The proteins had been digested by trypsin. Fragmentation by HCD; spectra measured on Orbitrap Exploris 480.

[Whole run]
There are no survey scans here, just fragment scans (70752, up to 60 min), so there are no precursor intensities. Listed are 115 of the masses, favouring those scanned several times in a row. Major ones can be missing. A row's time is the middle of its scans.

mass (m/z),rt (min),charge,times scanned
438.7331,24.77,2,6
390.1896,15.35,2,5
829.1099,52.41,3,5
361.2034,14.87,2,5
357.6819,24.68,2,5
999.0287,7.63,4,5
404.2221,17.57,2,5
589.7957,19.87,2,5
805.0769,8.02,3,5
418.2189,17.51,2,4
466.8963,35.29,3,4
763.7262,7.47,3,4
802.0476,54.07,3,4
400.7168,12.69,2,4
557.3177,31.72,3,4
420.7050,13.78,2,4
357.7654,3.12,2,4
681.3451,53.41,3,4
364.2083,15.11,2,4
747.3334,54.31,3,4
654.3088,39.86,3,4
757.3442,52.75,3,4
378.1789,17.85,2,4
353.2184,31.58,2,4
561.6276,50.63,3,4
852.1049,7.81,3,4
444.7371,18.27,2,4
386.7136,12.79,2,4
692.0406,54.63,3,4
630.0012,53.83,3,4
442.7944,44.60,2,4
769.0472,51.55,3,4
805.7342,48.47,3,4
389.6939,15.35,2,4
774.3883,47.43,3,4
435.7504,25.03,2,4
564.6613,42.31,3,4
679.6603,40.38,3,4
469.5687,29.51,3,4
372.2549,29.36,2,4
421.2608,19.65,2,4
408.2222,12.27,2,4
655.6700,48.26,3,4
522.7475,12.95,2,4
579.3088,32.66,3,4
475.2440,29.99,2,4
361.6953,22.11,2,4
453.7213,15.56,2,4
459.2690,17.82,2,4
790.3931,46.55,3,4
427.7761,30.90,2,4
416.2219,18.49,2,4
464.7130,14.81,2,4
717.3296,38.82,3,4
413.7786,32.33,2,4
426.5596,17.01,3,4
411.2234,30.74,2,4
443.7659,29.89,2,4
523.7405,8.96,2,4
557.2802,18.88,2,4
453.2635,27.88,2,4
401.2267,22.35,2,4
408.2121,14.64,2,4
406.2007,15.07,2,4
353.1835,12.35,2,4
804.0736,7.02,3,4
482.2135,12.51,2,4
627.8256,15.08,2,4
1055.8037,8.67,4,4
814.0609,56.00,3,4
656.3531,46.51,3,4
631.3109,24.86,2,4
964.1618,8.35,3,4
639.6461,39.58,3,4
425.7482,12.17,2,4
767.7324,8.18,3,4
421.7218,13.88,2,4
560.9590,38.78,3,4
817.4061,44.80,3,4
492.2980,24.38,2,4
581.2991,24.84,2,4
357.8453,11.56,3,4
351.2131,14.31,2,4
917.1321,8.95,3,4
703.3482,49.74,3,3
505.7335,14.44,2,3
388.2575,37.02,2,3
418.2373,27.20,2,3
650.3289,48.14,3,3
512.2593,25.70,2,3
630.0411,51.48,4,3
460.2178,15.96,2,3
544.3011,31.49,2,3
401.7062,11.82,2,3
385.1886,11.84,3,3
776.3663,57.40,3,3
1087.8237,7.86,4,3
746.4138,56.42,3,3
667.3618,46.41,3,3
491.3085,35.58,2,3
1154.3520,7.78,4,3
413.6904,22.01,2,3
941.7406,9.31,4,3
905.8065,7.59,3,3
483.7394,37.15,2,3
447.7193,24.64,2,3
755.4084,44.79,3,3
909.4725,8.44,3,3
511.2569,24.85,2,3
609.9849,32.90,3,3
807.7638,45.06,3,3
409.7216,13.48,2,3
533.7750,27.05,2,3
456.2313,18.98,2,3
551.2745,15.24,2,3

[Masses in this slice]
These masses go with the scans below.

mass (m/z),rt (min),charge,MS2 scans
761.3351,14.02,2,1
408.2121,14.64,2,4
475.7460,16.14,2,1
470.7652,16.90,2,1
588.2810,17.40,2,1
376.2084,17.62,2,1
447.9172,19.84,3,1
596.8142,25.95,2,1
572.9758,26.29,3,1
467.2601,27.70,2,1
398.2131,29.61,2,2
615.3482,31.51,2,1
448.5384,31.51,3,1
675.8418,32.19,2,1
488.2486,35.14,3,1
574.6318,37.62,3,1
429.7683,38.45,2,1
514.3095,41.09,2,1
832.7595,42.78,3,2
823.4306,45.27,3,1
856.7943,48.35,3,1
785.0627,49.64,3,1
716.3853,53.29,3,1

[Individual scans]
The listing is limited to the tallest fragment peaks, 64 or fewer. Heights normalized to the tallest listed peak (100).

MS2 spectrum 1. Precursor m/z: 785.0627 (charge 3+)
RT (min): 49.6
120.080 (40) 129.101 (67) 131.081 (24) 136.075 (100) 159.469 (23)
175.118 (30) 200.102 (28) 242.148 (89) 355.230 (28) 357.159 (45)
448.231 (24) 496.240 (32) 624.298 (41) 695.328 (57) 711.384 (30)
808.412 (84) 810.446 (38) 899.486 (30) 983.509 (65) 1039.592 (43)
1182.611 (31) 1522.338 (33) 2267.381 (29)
Peak annotations: 496.240 y4, 624.298 y5, 695.328 y6, 808.412 y7, 242.148 b2, 355.230 b3, 711.384 b6, 810.446 b7, 129.101 y1-H2O, 200.102 int(AQ), 357.159 int(PMQ), 136.075 Y immonium
Candidate: LQIPMQVYSADGELIAQYGEK, highly likely

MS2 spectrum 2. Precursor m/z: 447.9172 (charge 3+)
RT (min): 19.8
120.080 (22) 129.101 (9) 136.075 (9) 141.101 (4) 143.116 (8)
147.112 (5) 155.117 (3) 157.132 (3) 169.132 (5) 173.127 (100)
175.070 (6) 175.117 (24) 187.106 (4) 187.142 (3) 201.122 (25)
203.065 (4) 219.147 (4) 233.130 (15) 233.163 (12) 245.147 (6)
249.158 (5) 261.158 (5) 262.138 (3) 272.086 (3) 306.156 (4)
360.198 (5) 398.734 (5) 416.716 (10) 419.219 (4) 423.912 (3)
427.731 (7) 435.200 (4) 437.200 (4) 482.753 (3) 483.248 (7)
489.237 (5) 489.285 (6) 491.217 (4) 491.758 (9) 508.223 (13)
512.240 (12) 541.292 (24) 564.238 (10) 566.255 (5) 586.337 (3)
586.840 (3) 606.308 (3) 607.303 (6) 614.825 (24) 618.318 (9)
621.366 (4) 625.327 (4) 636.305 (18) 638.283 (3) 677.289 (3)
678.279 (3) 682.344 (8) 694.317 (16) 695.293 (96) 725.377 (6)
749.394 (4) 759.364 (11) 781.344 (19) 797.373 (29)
Peak annotations: 175.117 y1, 489.285 y4, 245.147 y4++, 427.731 y7++, 491.758 y8++, 541.292 y9++, 614.825 y10++, 261.158 b2, 419.219 y7-NH3++, 482.753 y8-H2O++, 483.248 y8-NH3++, 606.308 y10-NH3++, 233.163 a2, 120.080 F immonium
Candidate: IFVQHIDTGRR, almost certain

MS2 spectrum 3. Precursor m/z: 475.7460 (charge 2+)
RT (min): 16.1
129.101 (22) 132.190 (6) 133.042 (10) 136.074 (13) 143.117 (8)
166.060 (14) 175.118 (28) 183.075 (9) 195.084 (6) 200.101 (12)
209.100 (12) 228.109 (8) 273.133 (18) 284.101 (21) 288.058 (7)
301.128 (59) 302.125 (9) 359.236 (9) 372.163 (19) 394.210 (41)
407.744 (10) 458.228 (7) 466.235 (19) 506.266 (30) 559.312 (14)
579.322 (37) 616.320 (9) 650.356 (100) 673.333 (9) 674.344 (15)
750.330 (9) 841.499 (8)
Peak annotations: 175.118 y1, 466.235 y4, 579.322 y5, 650.356 y6, 394.210 y7++, 301.128 b2, 372.163 b3, 273.133 a2, 209.100 int(HA), 136.074 Y immonium
Candidate: YHAIGAYR, highly likely

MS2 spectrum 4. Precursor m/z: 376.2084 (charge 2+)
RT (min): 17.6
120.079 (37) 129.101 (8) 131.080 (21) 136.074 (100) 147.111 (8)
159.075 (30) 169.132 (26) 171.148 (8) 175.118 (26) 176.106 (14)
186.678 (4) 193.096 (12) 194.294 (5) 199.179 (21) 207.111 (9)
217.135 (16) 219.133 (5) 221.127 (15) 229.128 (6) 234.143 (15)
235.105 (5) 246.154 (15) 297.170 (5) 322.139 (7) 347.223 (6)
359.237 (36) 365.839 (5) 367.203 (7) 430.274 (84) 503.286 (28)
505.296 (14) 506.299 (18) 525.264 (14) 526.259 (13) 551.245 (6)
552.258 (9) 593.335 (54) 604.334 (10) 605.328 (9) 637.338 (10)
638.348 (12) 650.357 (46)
Peak annotations: 175.118 y1, 246.154 y2, 359.237 y3, 430.274 y4, 593.335 y5, 297.170 y5++, 650.357 y6, 159.075 b2, 322.139 b3, 229.128 y2-NH3, 131.080 a2, 367.203 prec-H2O++, 207.111 int(YA-CO), 235.105 int(YA), 136.074 Y immonium
Candidate: TGYALAR, almost certain

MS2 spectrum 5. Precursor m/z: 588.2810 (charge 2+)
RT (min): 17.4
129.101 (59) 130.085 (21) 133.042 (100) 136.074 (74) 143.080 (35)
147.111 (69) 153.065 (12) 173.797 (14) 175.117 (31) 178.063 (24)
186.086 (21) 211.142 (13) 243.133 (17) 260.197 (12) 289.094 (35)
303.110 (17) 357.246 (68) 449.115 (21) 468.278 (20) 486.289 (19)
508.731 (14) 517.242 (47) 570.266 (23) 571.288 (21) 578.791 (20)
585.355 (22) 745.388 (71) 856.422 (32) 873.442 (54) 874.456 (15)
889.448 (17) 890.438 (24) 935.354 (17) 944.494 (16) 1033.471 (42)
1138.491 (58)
Peak annotations: 147.111 y1, 260.197 y2, 357.246 y3, 486.289 y4, 585.355 y5, 745.388 y6, 873.442 y7, 1033.471 y8, 517.242 y8++, 143.080 b2, 303.110 b3, 129.101 y1-H2O, 130.085 y1-NH3, 468.278 y4-H2O, 856.422 y7-NH3, 508.731 y8-NH3++, 211.142 int(PI), 289.094 int(C(cam)Q), 133.042 C(cam) immonium
Candidate: AAC(cam)QC(cam)VEPIK, almost certain

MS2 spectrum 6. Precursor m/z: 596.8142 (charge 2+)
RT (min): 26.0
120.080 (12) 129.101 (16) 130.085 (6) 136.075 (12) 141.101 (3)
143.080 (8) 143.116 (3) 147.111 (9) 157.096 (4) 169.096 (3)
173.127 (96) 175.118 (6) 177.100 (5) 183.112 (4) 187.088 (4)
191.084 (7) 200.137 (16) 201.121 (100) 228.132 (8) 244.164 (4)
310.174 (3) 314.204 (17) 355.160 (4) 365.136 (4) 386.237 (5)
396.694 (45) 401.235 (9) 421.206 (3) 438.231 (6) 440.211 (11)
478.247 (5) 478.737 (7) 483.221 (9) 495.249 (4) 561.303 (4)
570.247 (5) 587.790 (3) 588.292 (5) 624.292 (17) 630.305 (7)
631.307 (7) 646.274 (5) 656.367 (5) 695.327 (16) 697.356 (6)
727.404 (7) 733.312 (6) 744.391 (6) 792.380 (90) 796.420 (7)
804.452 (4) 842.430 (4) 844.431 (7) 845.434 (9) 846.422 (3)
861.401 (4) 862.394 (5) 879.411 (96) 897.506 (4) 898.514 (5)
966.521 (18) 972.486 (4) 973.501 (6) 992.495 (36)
Peak annotations: 147.111 y1, 310.174 y2, 438.231 y3, 624.292 y5, 695.327 y6, 792.380 y7, 396.694 y7++, 879.411 y8, 440.211 y8++, 992.495 y9, 201.121 b2, 314.204 b3, 401.235 b4, 129.101 y1-H2O, 130.085 y1-NH3, 421.206 y3-NH3, 861.401 y8-H2O, 862.394 y8-NH3, 183.112 b2-H2O, 173.127 a2, 588.292 prec-NH3++, 141.101 int(PA-CO), 169.096 int(PA), 355.160 int(PAGE), 646.274 int(PAGEQY), 136.075 Y immonium
Candidate: SLISPAGEQYK, almost certain

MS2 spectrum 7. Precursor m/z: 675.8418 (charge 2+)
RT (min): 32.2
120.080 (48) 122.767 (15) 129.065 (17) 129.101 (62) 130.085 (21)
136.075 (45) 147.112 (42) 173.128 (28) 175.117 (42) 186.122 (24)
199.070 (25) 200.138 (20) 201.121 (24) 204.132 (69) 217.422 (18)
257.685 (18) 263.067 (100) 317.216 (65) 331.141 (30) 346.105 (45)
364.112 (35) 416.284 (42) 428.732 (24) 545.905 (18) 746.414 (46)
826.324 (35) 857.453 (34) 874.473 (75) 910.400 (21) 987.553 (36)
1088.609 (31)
Peak annotations: 147.112 y1, 204.132 y2, 317.216 y3, 416.284 y4, 746.414 y7, 874.473 y8, 987.553 y9, 1088.609 y10, 263.067 b2, 364.112 b3, 129.101 y1-H2O, 130.085 y1-NH3, 186.122 y2-H2O, 857.453 y8-NH3, 199.070 b2-CH4SO, 346.105 b3-H2O, 331.141 int(C(cam)AV)
Candidate: M(ox)DTLQC(cam)AVVLGK, almost certain

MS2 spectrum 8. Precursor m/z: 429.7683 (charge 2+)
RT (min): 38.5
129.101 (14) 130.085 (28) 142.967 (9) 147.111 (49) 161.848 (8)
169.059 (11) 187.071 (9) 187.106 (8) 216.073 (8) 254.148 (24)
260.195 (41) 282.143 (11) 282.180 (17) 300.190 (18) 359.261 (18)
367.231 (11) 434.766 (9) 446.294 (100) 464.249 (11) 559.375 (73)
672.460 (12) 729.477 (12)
Peak annotations: 147.111 y1, 260.195 y2, 359.261 y3, 446.294 y4, 559.375 y5, 672.460 y6, 729.477 y7, 187.071 b2, 129.101 y1-H2O, 130.085 y1-NH3, 169.059 b2-H2O, 282.143 b3-H2O, 187.106 int(SV), 282.180 int(LSV-H2O), 300.190 int(LSV)
Candidate: EGILSVIK, almost certain

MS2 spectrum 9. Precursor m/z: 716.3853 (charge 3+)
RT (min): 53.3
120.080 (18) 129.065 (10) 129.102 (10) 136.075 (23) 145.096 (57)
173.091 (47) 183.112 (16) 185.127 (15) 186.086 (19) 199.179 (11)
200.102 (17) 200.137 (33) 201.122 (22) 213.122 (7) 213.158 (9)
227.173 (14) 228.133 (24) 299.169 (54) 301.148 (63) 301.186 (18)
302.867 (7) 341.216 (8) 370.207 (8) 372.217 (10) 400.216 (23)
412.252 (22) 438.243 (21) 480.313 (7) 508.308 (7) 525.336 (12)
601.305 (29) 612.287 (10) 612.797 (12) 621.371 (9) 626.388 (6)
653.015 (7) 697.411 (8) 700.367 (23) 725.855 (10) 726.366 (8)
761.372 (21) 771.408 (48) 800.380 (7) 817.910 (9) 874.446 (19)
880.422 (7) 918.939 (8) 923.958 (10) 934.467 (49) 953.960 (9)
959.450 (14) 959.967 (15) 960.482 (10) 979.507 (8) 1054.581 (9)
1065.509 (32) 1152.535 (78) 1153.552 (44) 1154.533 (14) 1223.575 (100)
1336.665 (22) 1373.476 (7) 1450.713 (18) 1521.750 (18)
Peak annotations: 301.186 y3, 438.243 y4, 601.305 y5, 700.367 y6, 771.408 y7, 934.467 y8, 1065.509 y9, 1152.535 y10, 1223.575 y11, 612.287 y11++, 1336.665 y12, 1450.713 y13, 725.855 y13++, 1521.750 y14, 761.372 y14++, 817.910 y15++, 874.446 y16++, 173.091 b2, 301.148 b3, 400.216 b4, 626.388 b6, 697.411 b7, 923.958 b17++, 129.102 y1-H2O, 979.507 y18-NH3++, 145.096 a2, 185.127 int(LA), 186.086 int(AN), 199.179 int(LL-CO), 200.102 int(AQ), 200.137 int(QV-CO), 213.158 int(VL), 227.173 int(LL), 228.133 int(QV), 299.169 int(AQV), 341.216 int(QVL), 370.207 int(ANIA), 412.252 int(AQVL), 136.075 Y immonium
Candidate: TAQVLLANIASMYAVYHGPK, almost certain

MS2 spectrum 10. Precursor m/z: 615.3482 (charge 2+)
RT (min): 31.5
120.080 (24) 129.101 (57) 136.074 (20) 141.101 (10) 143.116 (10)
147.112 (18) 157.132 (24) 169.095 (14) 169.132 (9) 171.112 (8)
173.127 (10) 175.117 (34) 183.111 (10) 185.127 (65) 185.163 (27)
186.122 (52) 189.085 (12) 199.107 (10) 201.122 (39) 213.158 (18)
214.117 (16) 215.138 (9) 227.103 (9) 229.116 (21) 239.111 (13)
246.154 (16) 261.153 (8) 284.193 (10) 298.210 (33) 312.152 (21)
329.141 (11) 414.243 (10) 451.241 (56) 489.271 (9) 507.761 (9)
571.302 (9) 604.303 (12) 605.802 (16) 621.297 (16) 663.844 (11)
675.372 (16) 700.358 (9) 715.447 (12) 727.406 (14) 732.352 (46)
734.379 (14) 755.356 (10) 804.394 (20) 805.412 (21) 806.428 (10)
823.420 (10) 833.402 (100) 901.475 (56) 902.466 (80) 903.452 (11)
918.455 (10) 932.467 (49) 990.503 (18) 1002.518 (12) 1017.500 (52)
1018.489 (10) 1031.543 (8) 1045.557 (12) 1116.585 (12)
Peak annotations: 175.117 y1, 489.271 y5, 604.303 y6, 732.352 y8, 833.402 y9, 932.467 y10, 1045.557 y11, 1116.585 y12, 185.127 b2, 298.210 b3, 157.132 a2, 284.193 int(ALV)
Candidate: IALVTGADSGIGR, almost certain

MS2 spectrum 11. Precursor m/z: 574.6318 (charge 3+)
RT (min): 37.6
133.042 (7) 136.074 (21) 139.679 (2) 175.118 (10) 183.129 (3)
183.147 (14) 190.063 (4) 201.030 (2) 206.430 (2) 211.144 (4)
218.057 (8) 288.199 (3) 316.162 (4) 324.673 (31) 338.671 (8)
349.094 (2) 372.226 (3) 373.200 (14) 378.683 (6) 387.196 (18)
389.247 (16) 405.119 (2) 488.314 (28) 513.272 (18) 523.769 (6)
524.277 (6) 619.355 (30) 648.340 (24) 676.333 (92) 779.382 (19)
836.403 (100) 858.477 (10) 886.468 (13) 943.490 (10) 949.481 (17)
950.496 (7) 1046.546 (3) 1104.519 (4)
Peak annotations: 175.118 y1, 288.199 y2, 389.247 y3, 488.314 y4, 619.355 y5, 779.382 y6, 836.403 y7, 949.481 y8, 1046.546 y9, 523.769 y9++, 513.272 b4, 676.333 b5, 338.671 b5++, 387.196 b6++, 886.468 b7, 943.490 b8, 378.683 b6-NH3++, 648.340 a5, 858.477 a7, 183.147 int(PI-CO), 190.063 int(GC(cam)-CO), 211.144 int(PI), 218.057 int(GC(cam)), 349.094 int(GC(cam)M), 133.042 C(cam) immonium, 136.074 Y immonium
Candidate: IRENYPIGC(cam)MVTLR, almost certain

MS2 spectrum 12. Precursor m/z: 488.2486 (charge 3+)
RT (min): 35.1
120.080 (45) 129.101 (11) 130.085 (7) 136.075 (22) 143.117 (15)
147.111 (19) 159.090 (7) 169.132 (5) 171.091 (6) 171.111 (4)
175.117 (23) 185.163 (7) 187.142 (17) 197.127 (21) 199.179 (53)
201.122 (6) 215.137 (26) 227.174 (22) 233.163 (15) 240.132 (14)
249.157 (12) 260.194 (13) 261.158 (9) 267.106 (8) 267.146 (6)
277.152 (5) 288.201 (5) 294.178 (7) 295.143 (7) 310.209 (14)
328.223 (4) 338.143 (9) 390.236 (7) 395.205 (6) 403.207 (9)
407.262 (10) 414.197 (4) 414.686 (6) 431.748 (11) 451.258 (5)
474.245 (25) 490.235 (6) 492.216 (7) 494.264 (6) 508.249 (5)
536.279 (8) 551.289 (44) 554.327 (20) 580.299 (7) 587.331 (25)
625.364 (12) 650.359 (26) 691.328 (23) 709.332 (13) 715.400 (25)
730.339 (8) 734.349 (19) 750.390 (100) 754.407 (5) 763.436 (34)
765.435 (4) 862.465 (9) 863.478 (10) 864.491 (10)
Peak annotations: 147.111 y1, 260.194 y2, 407.262 y3, 554.327 y4, 625.364 y5, 754.407 y6, 267.106 b2, 338.143 b3, 508.249 b5, 129.101 y1-H2O, 130.085 y1-NH3, 390.236 y3-NH3, 490.235 b5-H2O, 120.080 F immonium
Candidate: EHAIGSNEAFFLK, almost certain

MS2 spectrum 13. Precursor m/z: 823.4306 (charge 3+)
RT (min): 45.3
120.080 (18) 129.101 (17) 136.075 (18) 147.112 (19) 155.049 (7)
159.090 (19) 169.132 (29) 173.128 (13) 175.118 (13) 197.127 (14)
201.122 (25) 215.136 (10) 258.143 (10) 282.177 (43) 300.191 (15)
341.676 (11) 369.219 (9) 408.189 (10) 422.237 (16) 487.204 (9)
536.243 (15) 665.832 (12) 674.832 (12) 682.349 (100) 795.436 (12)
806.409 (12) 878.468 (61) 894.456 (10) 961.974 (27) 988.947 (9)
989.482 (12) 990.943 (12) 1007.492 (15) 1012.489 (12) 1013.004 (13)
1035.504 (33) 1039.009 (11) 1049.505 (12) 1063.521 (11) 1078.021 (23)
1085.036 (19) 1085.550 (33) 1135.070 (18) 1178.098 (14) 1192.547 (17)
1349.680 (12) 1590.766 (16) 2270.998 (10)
Peak annotations: 147.112 y1, 422.237 y3, 682.349 y5, 341.676 y5++, 878.468 y7, 1035.504 y17++, 1085.036 y18++, 1178.098 y20++, 201.122 b2, 300.191 b3, 674.832 b12++, 129.101 y1-H2O, 258.143 y2-NH3, 282.177 b3-H2O, 665.832 b12-H2O++, 173.128 a2, 169.132 int(PV-CO), 197.127 int(PV), 215.136 int(TL), 408.189 int(PYF), 536.243 int(PYFQ), 120.080 F immonium, 136.075 Y immonium
Candidate: ISVVGVYRDEETLEPVPYFQK, highly likely

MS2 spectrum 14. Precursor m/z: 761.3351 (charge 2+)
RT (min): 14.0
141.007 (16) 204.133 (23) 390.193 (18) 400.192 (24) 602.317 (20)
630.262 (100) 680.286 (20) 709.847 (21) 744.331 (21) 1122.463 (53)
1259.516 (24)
Peak annotations: 204.133 y2, 390.193 y4, 1122.463 y10, 1259.516 y11, 630.262 y11++, 400.192 b3
Candidate: YVHC(cam)DVTQEADGK, highly likely

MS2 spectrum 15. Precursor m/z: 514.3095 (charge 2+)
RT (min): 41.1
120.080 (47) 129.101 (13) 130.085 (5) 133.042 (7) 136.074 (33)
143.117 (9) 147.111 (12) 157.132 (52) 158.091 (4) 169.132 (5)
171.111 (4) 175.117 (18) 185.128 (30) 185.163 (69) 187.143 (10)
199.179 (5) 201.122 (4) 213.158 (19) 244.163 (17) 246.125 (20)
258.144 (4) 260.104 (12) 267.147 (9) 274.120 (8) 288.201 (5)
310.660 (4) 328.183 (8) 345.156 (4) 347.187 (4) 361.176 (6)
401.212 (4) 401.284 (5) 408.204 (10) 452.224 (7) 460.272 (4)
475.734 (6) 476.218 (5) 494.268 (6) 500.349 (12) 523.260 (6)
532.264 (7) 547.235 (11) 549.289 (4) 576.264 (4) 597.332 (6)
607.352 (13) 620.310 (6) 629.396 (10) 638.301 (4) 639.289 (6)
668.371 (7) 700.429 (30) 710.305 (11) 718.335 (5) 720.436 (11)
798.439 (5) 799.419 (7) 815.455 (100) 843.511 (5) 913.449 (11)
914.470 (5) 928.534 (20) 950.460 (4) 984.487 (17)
Peak annotations: 175.117 y1, 288.201 y2, 401.284 y3, 500.349 y4, 629.396 y5, 700.429 y6, 815.455 y7, 928.534 y8, 213.158 b2, 328.183 b3, 158.091 y1-NH3, 185.163 a2
Candidate: VLDAEVLLR, almost certain
Likely co-fragmented peptide: ALVC(cam)LANMAHLAEK (3+), giving 147.111 y1, 185.128 b2, 347.187 y3, 460.272 y4, 597.332 y5, 668.371 y6, 913.449 y8, 984.487 y9

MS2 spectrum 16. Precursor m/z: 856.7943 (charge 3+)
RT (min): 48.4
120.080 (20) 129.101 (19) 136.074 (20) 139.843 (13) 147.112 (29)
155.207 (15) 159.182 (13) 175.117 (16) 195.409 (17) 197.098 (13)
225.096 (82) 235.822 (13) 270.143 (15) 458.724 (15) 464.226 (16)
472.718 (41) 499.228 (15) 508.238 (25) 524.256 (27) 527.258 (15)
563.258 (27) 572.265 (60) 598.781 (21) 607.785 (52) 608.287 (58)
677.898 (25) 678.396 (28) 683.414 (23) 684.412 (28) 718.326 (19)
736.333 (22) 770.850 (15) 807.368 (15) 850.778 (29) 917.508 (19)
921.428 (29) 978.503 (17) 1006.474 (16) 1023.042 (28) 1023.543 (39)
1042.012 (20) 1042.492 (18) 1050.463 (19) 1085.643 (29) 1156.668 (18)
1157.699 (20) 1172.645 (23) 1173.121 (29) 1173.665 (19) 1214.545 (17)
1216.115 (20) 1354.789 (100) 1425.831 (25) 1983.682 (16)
Peak annotations: 147.112 y1, 1085.643 y11, 1156.668 y12, 1354.789 y14, 677.898 y14++, 1425.831 y15, 1023.042 y21++, 1172.645 y23++, 225.096 b2, 524.256 b4, 736.333 b6, 807.368 b7, 472.718 b8++, 508.238 b9++, 572.265 b10++, 1214.545 b11, 607.785 b11++, 770.850 b15++, 921.428 b18++, 1042.012 b21++, 129.101 y1-H2O, 718.326 b6-H2O, 499.228 b9-H2O++, 563.258 b10-H2O++, 598.781 b11-H2O++, 850.778 prec-H2O+++, 270.143 int(APT), 608.287 b11++ isotope, 678.396 y14++ isotope, 1023.543 y21++ isotope
Candidate: HSWLPDAHAQAPTAGSVDLAGILLK, almost certain

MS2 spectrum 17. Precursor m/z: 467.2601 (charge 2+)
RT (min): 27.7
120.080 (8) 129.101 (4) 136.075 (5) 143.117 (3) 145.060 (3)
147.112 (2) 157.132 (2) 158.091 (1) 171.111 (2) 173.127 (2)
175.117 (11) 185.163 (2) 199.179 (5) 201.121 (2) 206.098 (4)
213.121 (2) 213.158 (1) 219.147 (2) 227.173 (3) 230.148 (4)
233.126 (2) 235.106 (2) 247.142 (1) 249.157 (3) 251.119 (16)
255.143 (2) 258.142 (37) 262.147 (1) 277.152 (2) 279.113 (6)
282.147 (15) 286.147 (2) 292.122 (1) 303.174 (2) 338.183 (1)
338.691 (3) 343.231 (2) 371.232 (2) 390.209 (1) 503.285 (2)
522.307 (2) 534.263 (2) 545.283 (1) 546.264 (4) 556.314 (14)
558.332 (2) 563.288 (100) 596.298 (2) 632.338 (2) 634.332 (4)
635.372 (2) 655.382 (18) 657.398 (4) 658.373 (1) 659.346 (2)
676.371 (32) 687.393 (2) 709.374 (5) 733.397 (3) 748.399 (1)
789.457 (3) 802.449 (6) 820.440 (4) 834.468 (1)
Peak annotations: 175.117 y1, 303.174 y2, 563.288 y4, 282.147 y4++, 676.371 y5, 338.691 y5++, 789.457 y6, 145.060 b2, 258.142 b3, 158.091 y1-NH3, 286.147 y2-NH3, 546.264 y4-NH3, 659.346 y5-NH3, 230.148 a3, 143.117 int(GI-CO), 171.111 int(GI), 199.179 int(IL-CO), 227.173 int(IL), 136.075 Y immonium
Candidate: SGILPYQR, highly likely

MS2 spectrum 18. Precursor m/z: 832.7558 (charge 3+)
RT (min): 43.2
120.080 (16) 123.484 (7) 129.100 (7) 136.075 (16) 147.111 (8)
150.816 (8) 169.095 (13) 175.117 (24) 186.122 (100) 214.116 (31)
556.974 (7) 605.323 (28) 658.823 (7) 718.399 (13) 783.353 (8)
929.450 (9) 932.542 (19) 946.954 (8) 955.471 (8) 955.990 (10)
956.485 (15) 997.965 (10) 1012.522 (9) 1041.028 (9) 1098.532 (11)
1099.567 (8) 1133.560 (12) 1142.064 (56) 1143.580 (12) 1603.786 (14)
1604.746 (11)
Peak annotations: 175.117 y1, 605.323 y5, 718.399 y6, 932.542 y8, 1603.786 y14, 955.990 y17++, 1012.522 y18++, 1041.028 y19++, 1098.532 y20++, 1142.064 y21++, 214.116 b2, 1143.580 y10-H2O, 1133.560 y21-NH3++, 186.122 a2, 120.080 F immonium, 956.485 y17++ isotope
Candidate: NVSDGIAHVHASFNN(deam)TIITITDR, more likely than not; NVSDGIAHVHASFN(deam)NTIITITDR, less likely

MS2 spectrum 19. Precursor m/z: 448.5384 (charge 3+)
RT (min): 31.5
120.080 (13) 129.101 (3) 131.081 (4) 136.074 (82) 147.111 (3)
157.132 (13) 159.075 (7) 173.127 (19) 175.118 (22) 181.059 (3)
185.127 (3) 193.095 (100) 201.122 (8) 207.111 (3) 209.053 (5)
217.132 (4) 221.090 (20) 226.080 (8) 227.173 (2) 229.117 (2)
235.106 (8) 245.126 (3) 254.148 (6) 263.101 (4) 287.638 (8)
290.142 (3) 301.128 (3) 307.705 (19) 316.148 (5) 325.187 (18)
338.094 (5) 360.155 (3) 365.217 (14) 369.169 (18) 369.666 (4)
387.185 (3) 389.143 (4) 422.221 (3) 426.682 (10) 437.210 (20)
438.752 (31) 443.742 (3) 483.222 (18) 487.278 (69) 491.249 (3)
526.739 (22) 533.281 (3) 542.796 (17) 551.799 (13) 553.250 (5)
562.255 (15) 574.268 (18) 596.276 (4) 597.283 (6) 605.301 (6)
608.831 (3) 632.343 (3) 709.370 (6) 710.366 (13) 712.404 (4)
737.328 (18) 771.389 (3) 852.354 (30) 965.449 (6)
Peak annotations: 175.118 y1, 290.142 y2, 437.210 y3, 574.268 y4, 287.638 y4++, 737.328 y5, 369.169 y5++, 852.354 y6, 426.682 y6++, 965.449 y7, 483.222 y7++, 526.739 y8++, 562.255 y9++, 221.090 b2, 553.250 y9-H2O++, 193.095 a2, 131.081 int(AS-CO), 159.075 int(AS), 173.127 int(SL-CO), 201.122 int(SL), 207.111 int(YA-CO), 229.117 int(LD), 235.106 int(YA), 263.101 int(FD), 301.128 int(YH), 316.148 int(SLD), 387.185 int(ASLD), 120.080 F immonium, 136.074 Y immonium
Candidate: GYASLDYHFDR, almost certain

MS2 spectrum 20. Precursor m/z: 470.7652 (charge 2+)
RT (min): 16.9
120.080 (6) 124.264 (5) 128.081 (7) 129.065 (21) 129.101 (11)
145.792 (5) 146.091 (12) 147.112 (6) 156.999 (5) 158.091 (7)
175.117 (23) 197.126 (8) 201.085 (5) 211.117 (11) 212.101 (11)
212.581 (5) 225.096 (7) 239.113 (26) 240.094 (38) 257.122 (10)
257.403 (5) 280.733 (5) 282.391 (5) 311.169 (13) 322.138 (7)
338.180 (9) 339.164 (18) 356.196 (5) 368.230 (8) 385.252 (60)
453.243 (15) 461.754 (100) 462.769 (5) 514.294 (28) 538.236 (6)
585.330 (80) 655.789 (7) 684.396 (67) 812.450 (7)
Peak annotations: 175.117 y1, 385.252 y3, 514.294 y4, 585.330 y5, 684.396 y6, 812.450 y7, 257.122 b2, 158.091 y1-NH3, 368.230 y3-NH3, 239.113 b2-H2O, 240.094 b2-NH3, 338.180 b3-H2O, 339.164 b3-NH3, 461.754 prec-H2O++, 201.085 int(AE)
Candidate: QQVAEPLR, almost certain

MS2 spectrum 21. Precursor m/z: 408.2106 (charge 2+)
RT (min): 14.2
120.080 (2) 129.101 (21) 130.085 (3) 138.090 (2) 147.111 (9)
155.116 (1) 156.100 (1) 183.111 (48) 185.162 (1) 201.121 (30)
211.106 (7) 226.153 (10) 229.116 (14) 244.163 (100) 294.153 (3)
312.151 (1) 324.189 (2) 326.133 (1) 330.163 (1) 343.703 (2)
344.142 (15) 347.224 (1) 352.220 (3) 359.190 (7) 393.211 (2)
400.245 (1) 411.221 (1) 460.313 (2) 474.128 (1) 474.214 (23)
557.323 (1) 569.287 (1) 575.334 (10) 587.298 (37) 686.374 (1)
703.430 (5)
Peak annotations: 147.111 y1, 244.163 y2, 359.190 y3, 474.214 y4, 587.298 y5, 294.153 y5++, 229.116 b2, 129.101 y1-H2O, 130.085 y1-NH3, 226.153 y2-H2O, 569.287 y5-H2O, 211.106 b2-H2O, 324.189 b3-H2O, 201.121 a2, 344.142 int(LDD)
Candidate: EVLDDPK, almost certain

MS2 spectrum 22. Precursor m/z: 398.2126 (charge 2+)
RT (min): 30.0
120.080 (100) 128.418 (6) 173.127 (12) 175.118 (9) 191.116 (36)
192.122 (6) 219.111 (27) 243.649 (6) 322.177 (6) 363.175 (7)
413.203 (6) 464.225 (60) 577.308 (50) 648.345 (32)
Peak annotations: 175.118 y1, 363.175 y3, 464.225 y4, 577.308 y5, 648.345 y6, 219.111 b2, 191.116 a2, 120.080 F immonium
Candidate: FAITGMR, highly likely

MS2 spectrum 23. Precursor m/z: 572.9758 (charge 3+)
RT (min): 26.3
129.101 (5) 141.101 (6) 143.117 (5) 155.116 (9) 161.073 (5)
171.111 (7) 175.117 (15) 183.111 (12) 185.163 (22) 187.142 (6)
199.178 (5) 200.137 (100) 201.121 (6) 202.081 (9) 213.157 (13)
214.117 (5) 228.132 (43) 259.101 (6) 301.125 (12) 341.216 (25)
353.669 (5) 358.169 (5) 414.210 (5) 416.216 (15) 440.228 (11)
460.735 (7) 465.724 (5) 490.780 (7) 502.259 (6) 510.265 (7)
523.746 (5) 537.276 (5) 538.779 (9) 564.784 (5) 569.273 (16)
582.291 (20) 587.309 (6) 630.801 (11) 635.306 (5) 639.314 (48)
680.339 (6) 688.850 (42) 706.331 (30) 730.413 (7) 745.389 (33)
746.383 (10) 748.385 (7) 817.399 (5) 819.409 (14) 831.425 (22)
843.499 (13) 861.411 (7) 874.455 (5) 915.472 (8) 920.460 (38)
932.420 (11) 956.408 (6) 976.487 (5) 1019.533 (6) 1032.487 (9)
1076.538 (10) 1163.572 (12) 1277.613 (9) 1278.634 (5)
Peak annotations: 175.117 y1, 440.228 y4, 569.273 y5, 706.331 y6, 353.669 y6++, 819.409 y7, 920.460 y8, 460.735 y8++, 1019.533 y9, 510.265 y9++, 1076.538 y10, 538.779 y10++, 1163.572 y11, 582.291 y11++, 1277.613 y12, 639.314 y12++, 688.850 y13++, 745.389 y14++, 228.132 b2, 341.216 b3, 630.801 y12-NH3++, 680.339 y13-NH3++, 200.137 a2, 183.111 int(VT-H2O), 185.163 int(LV-CO), 201.121 int(VT), 202.081 int(NS), 213.157 int(LV), 214.117 int(VN), 259.101 int(NSG), 358.169 int(VNSG)
Candidate: NLLVNSGVTLHEGHAR, almost certain

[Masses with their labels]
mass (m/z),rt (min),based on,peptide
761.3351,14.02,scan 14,YVHC(cam)DVTQEADGK
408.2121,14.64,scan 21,EVLDDPK
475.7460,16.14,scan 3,YHAIGAYR
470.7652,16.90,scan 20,QQVAEPLR
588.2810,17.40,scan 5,AAC(cam)QC(cam)VEPIK
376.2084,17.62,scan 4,TGYALAR
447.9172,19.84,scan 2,IFVQHIDTGRR
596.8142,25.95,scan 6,SLISPAGEQYK
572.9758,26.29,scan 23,NLLVNSGVTLHEGHAR
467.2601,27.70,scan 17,SGILPYQR
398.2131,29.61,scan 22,FAITGMR
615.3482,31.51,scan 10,IALVTGADSGIGR
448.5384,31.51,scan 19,GYASLDYHFDR
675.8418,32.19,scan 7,M(ox)DTLQC(cam)AVVLGK
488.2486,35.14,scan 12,EHAIGSNEAFFLK
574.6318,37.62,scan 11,IRENYPIGC(cam)MVTLR
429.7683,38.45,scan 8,EGILSVIK
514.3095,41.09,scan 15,VLDAEVLLR
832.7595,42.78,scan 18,NVSDGIAHVHASFNN(deam)TIITITDR (site uncertain)
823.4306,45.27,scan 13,ISVVGVYRDEETLEPVPYFQK
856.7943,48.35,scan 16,HSWLPDAHAQAPTAGSVDLAGILLK
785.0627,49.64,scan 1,LQIPMQVYSADGELIAQYGEK
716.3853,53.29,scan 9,TAQVLLANIASMYAVYHGPK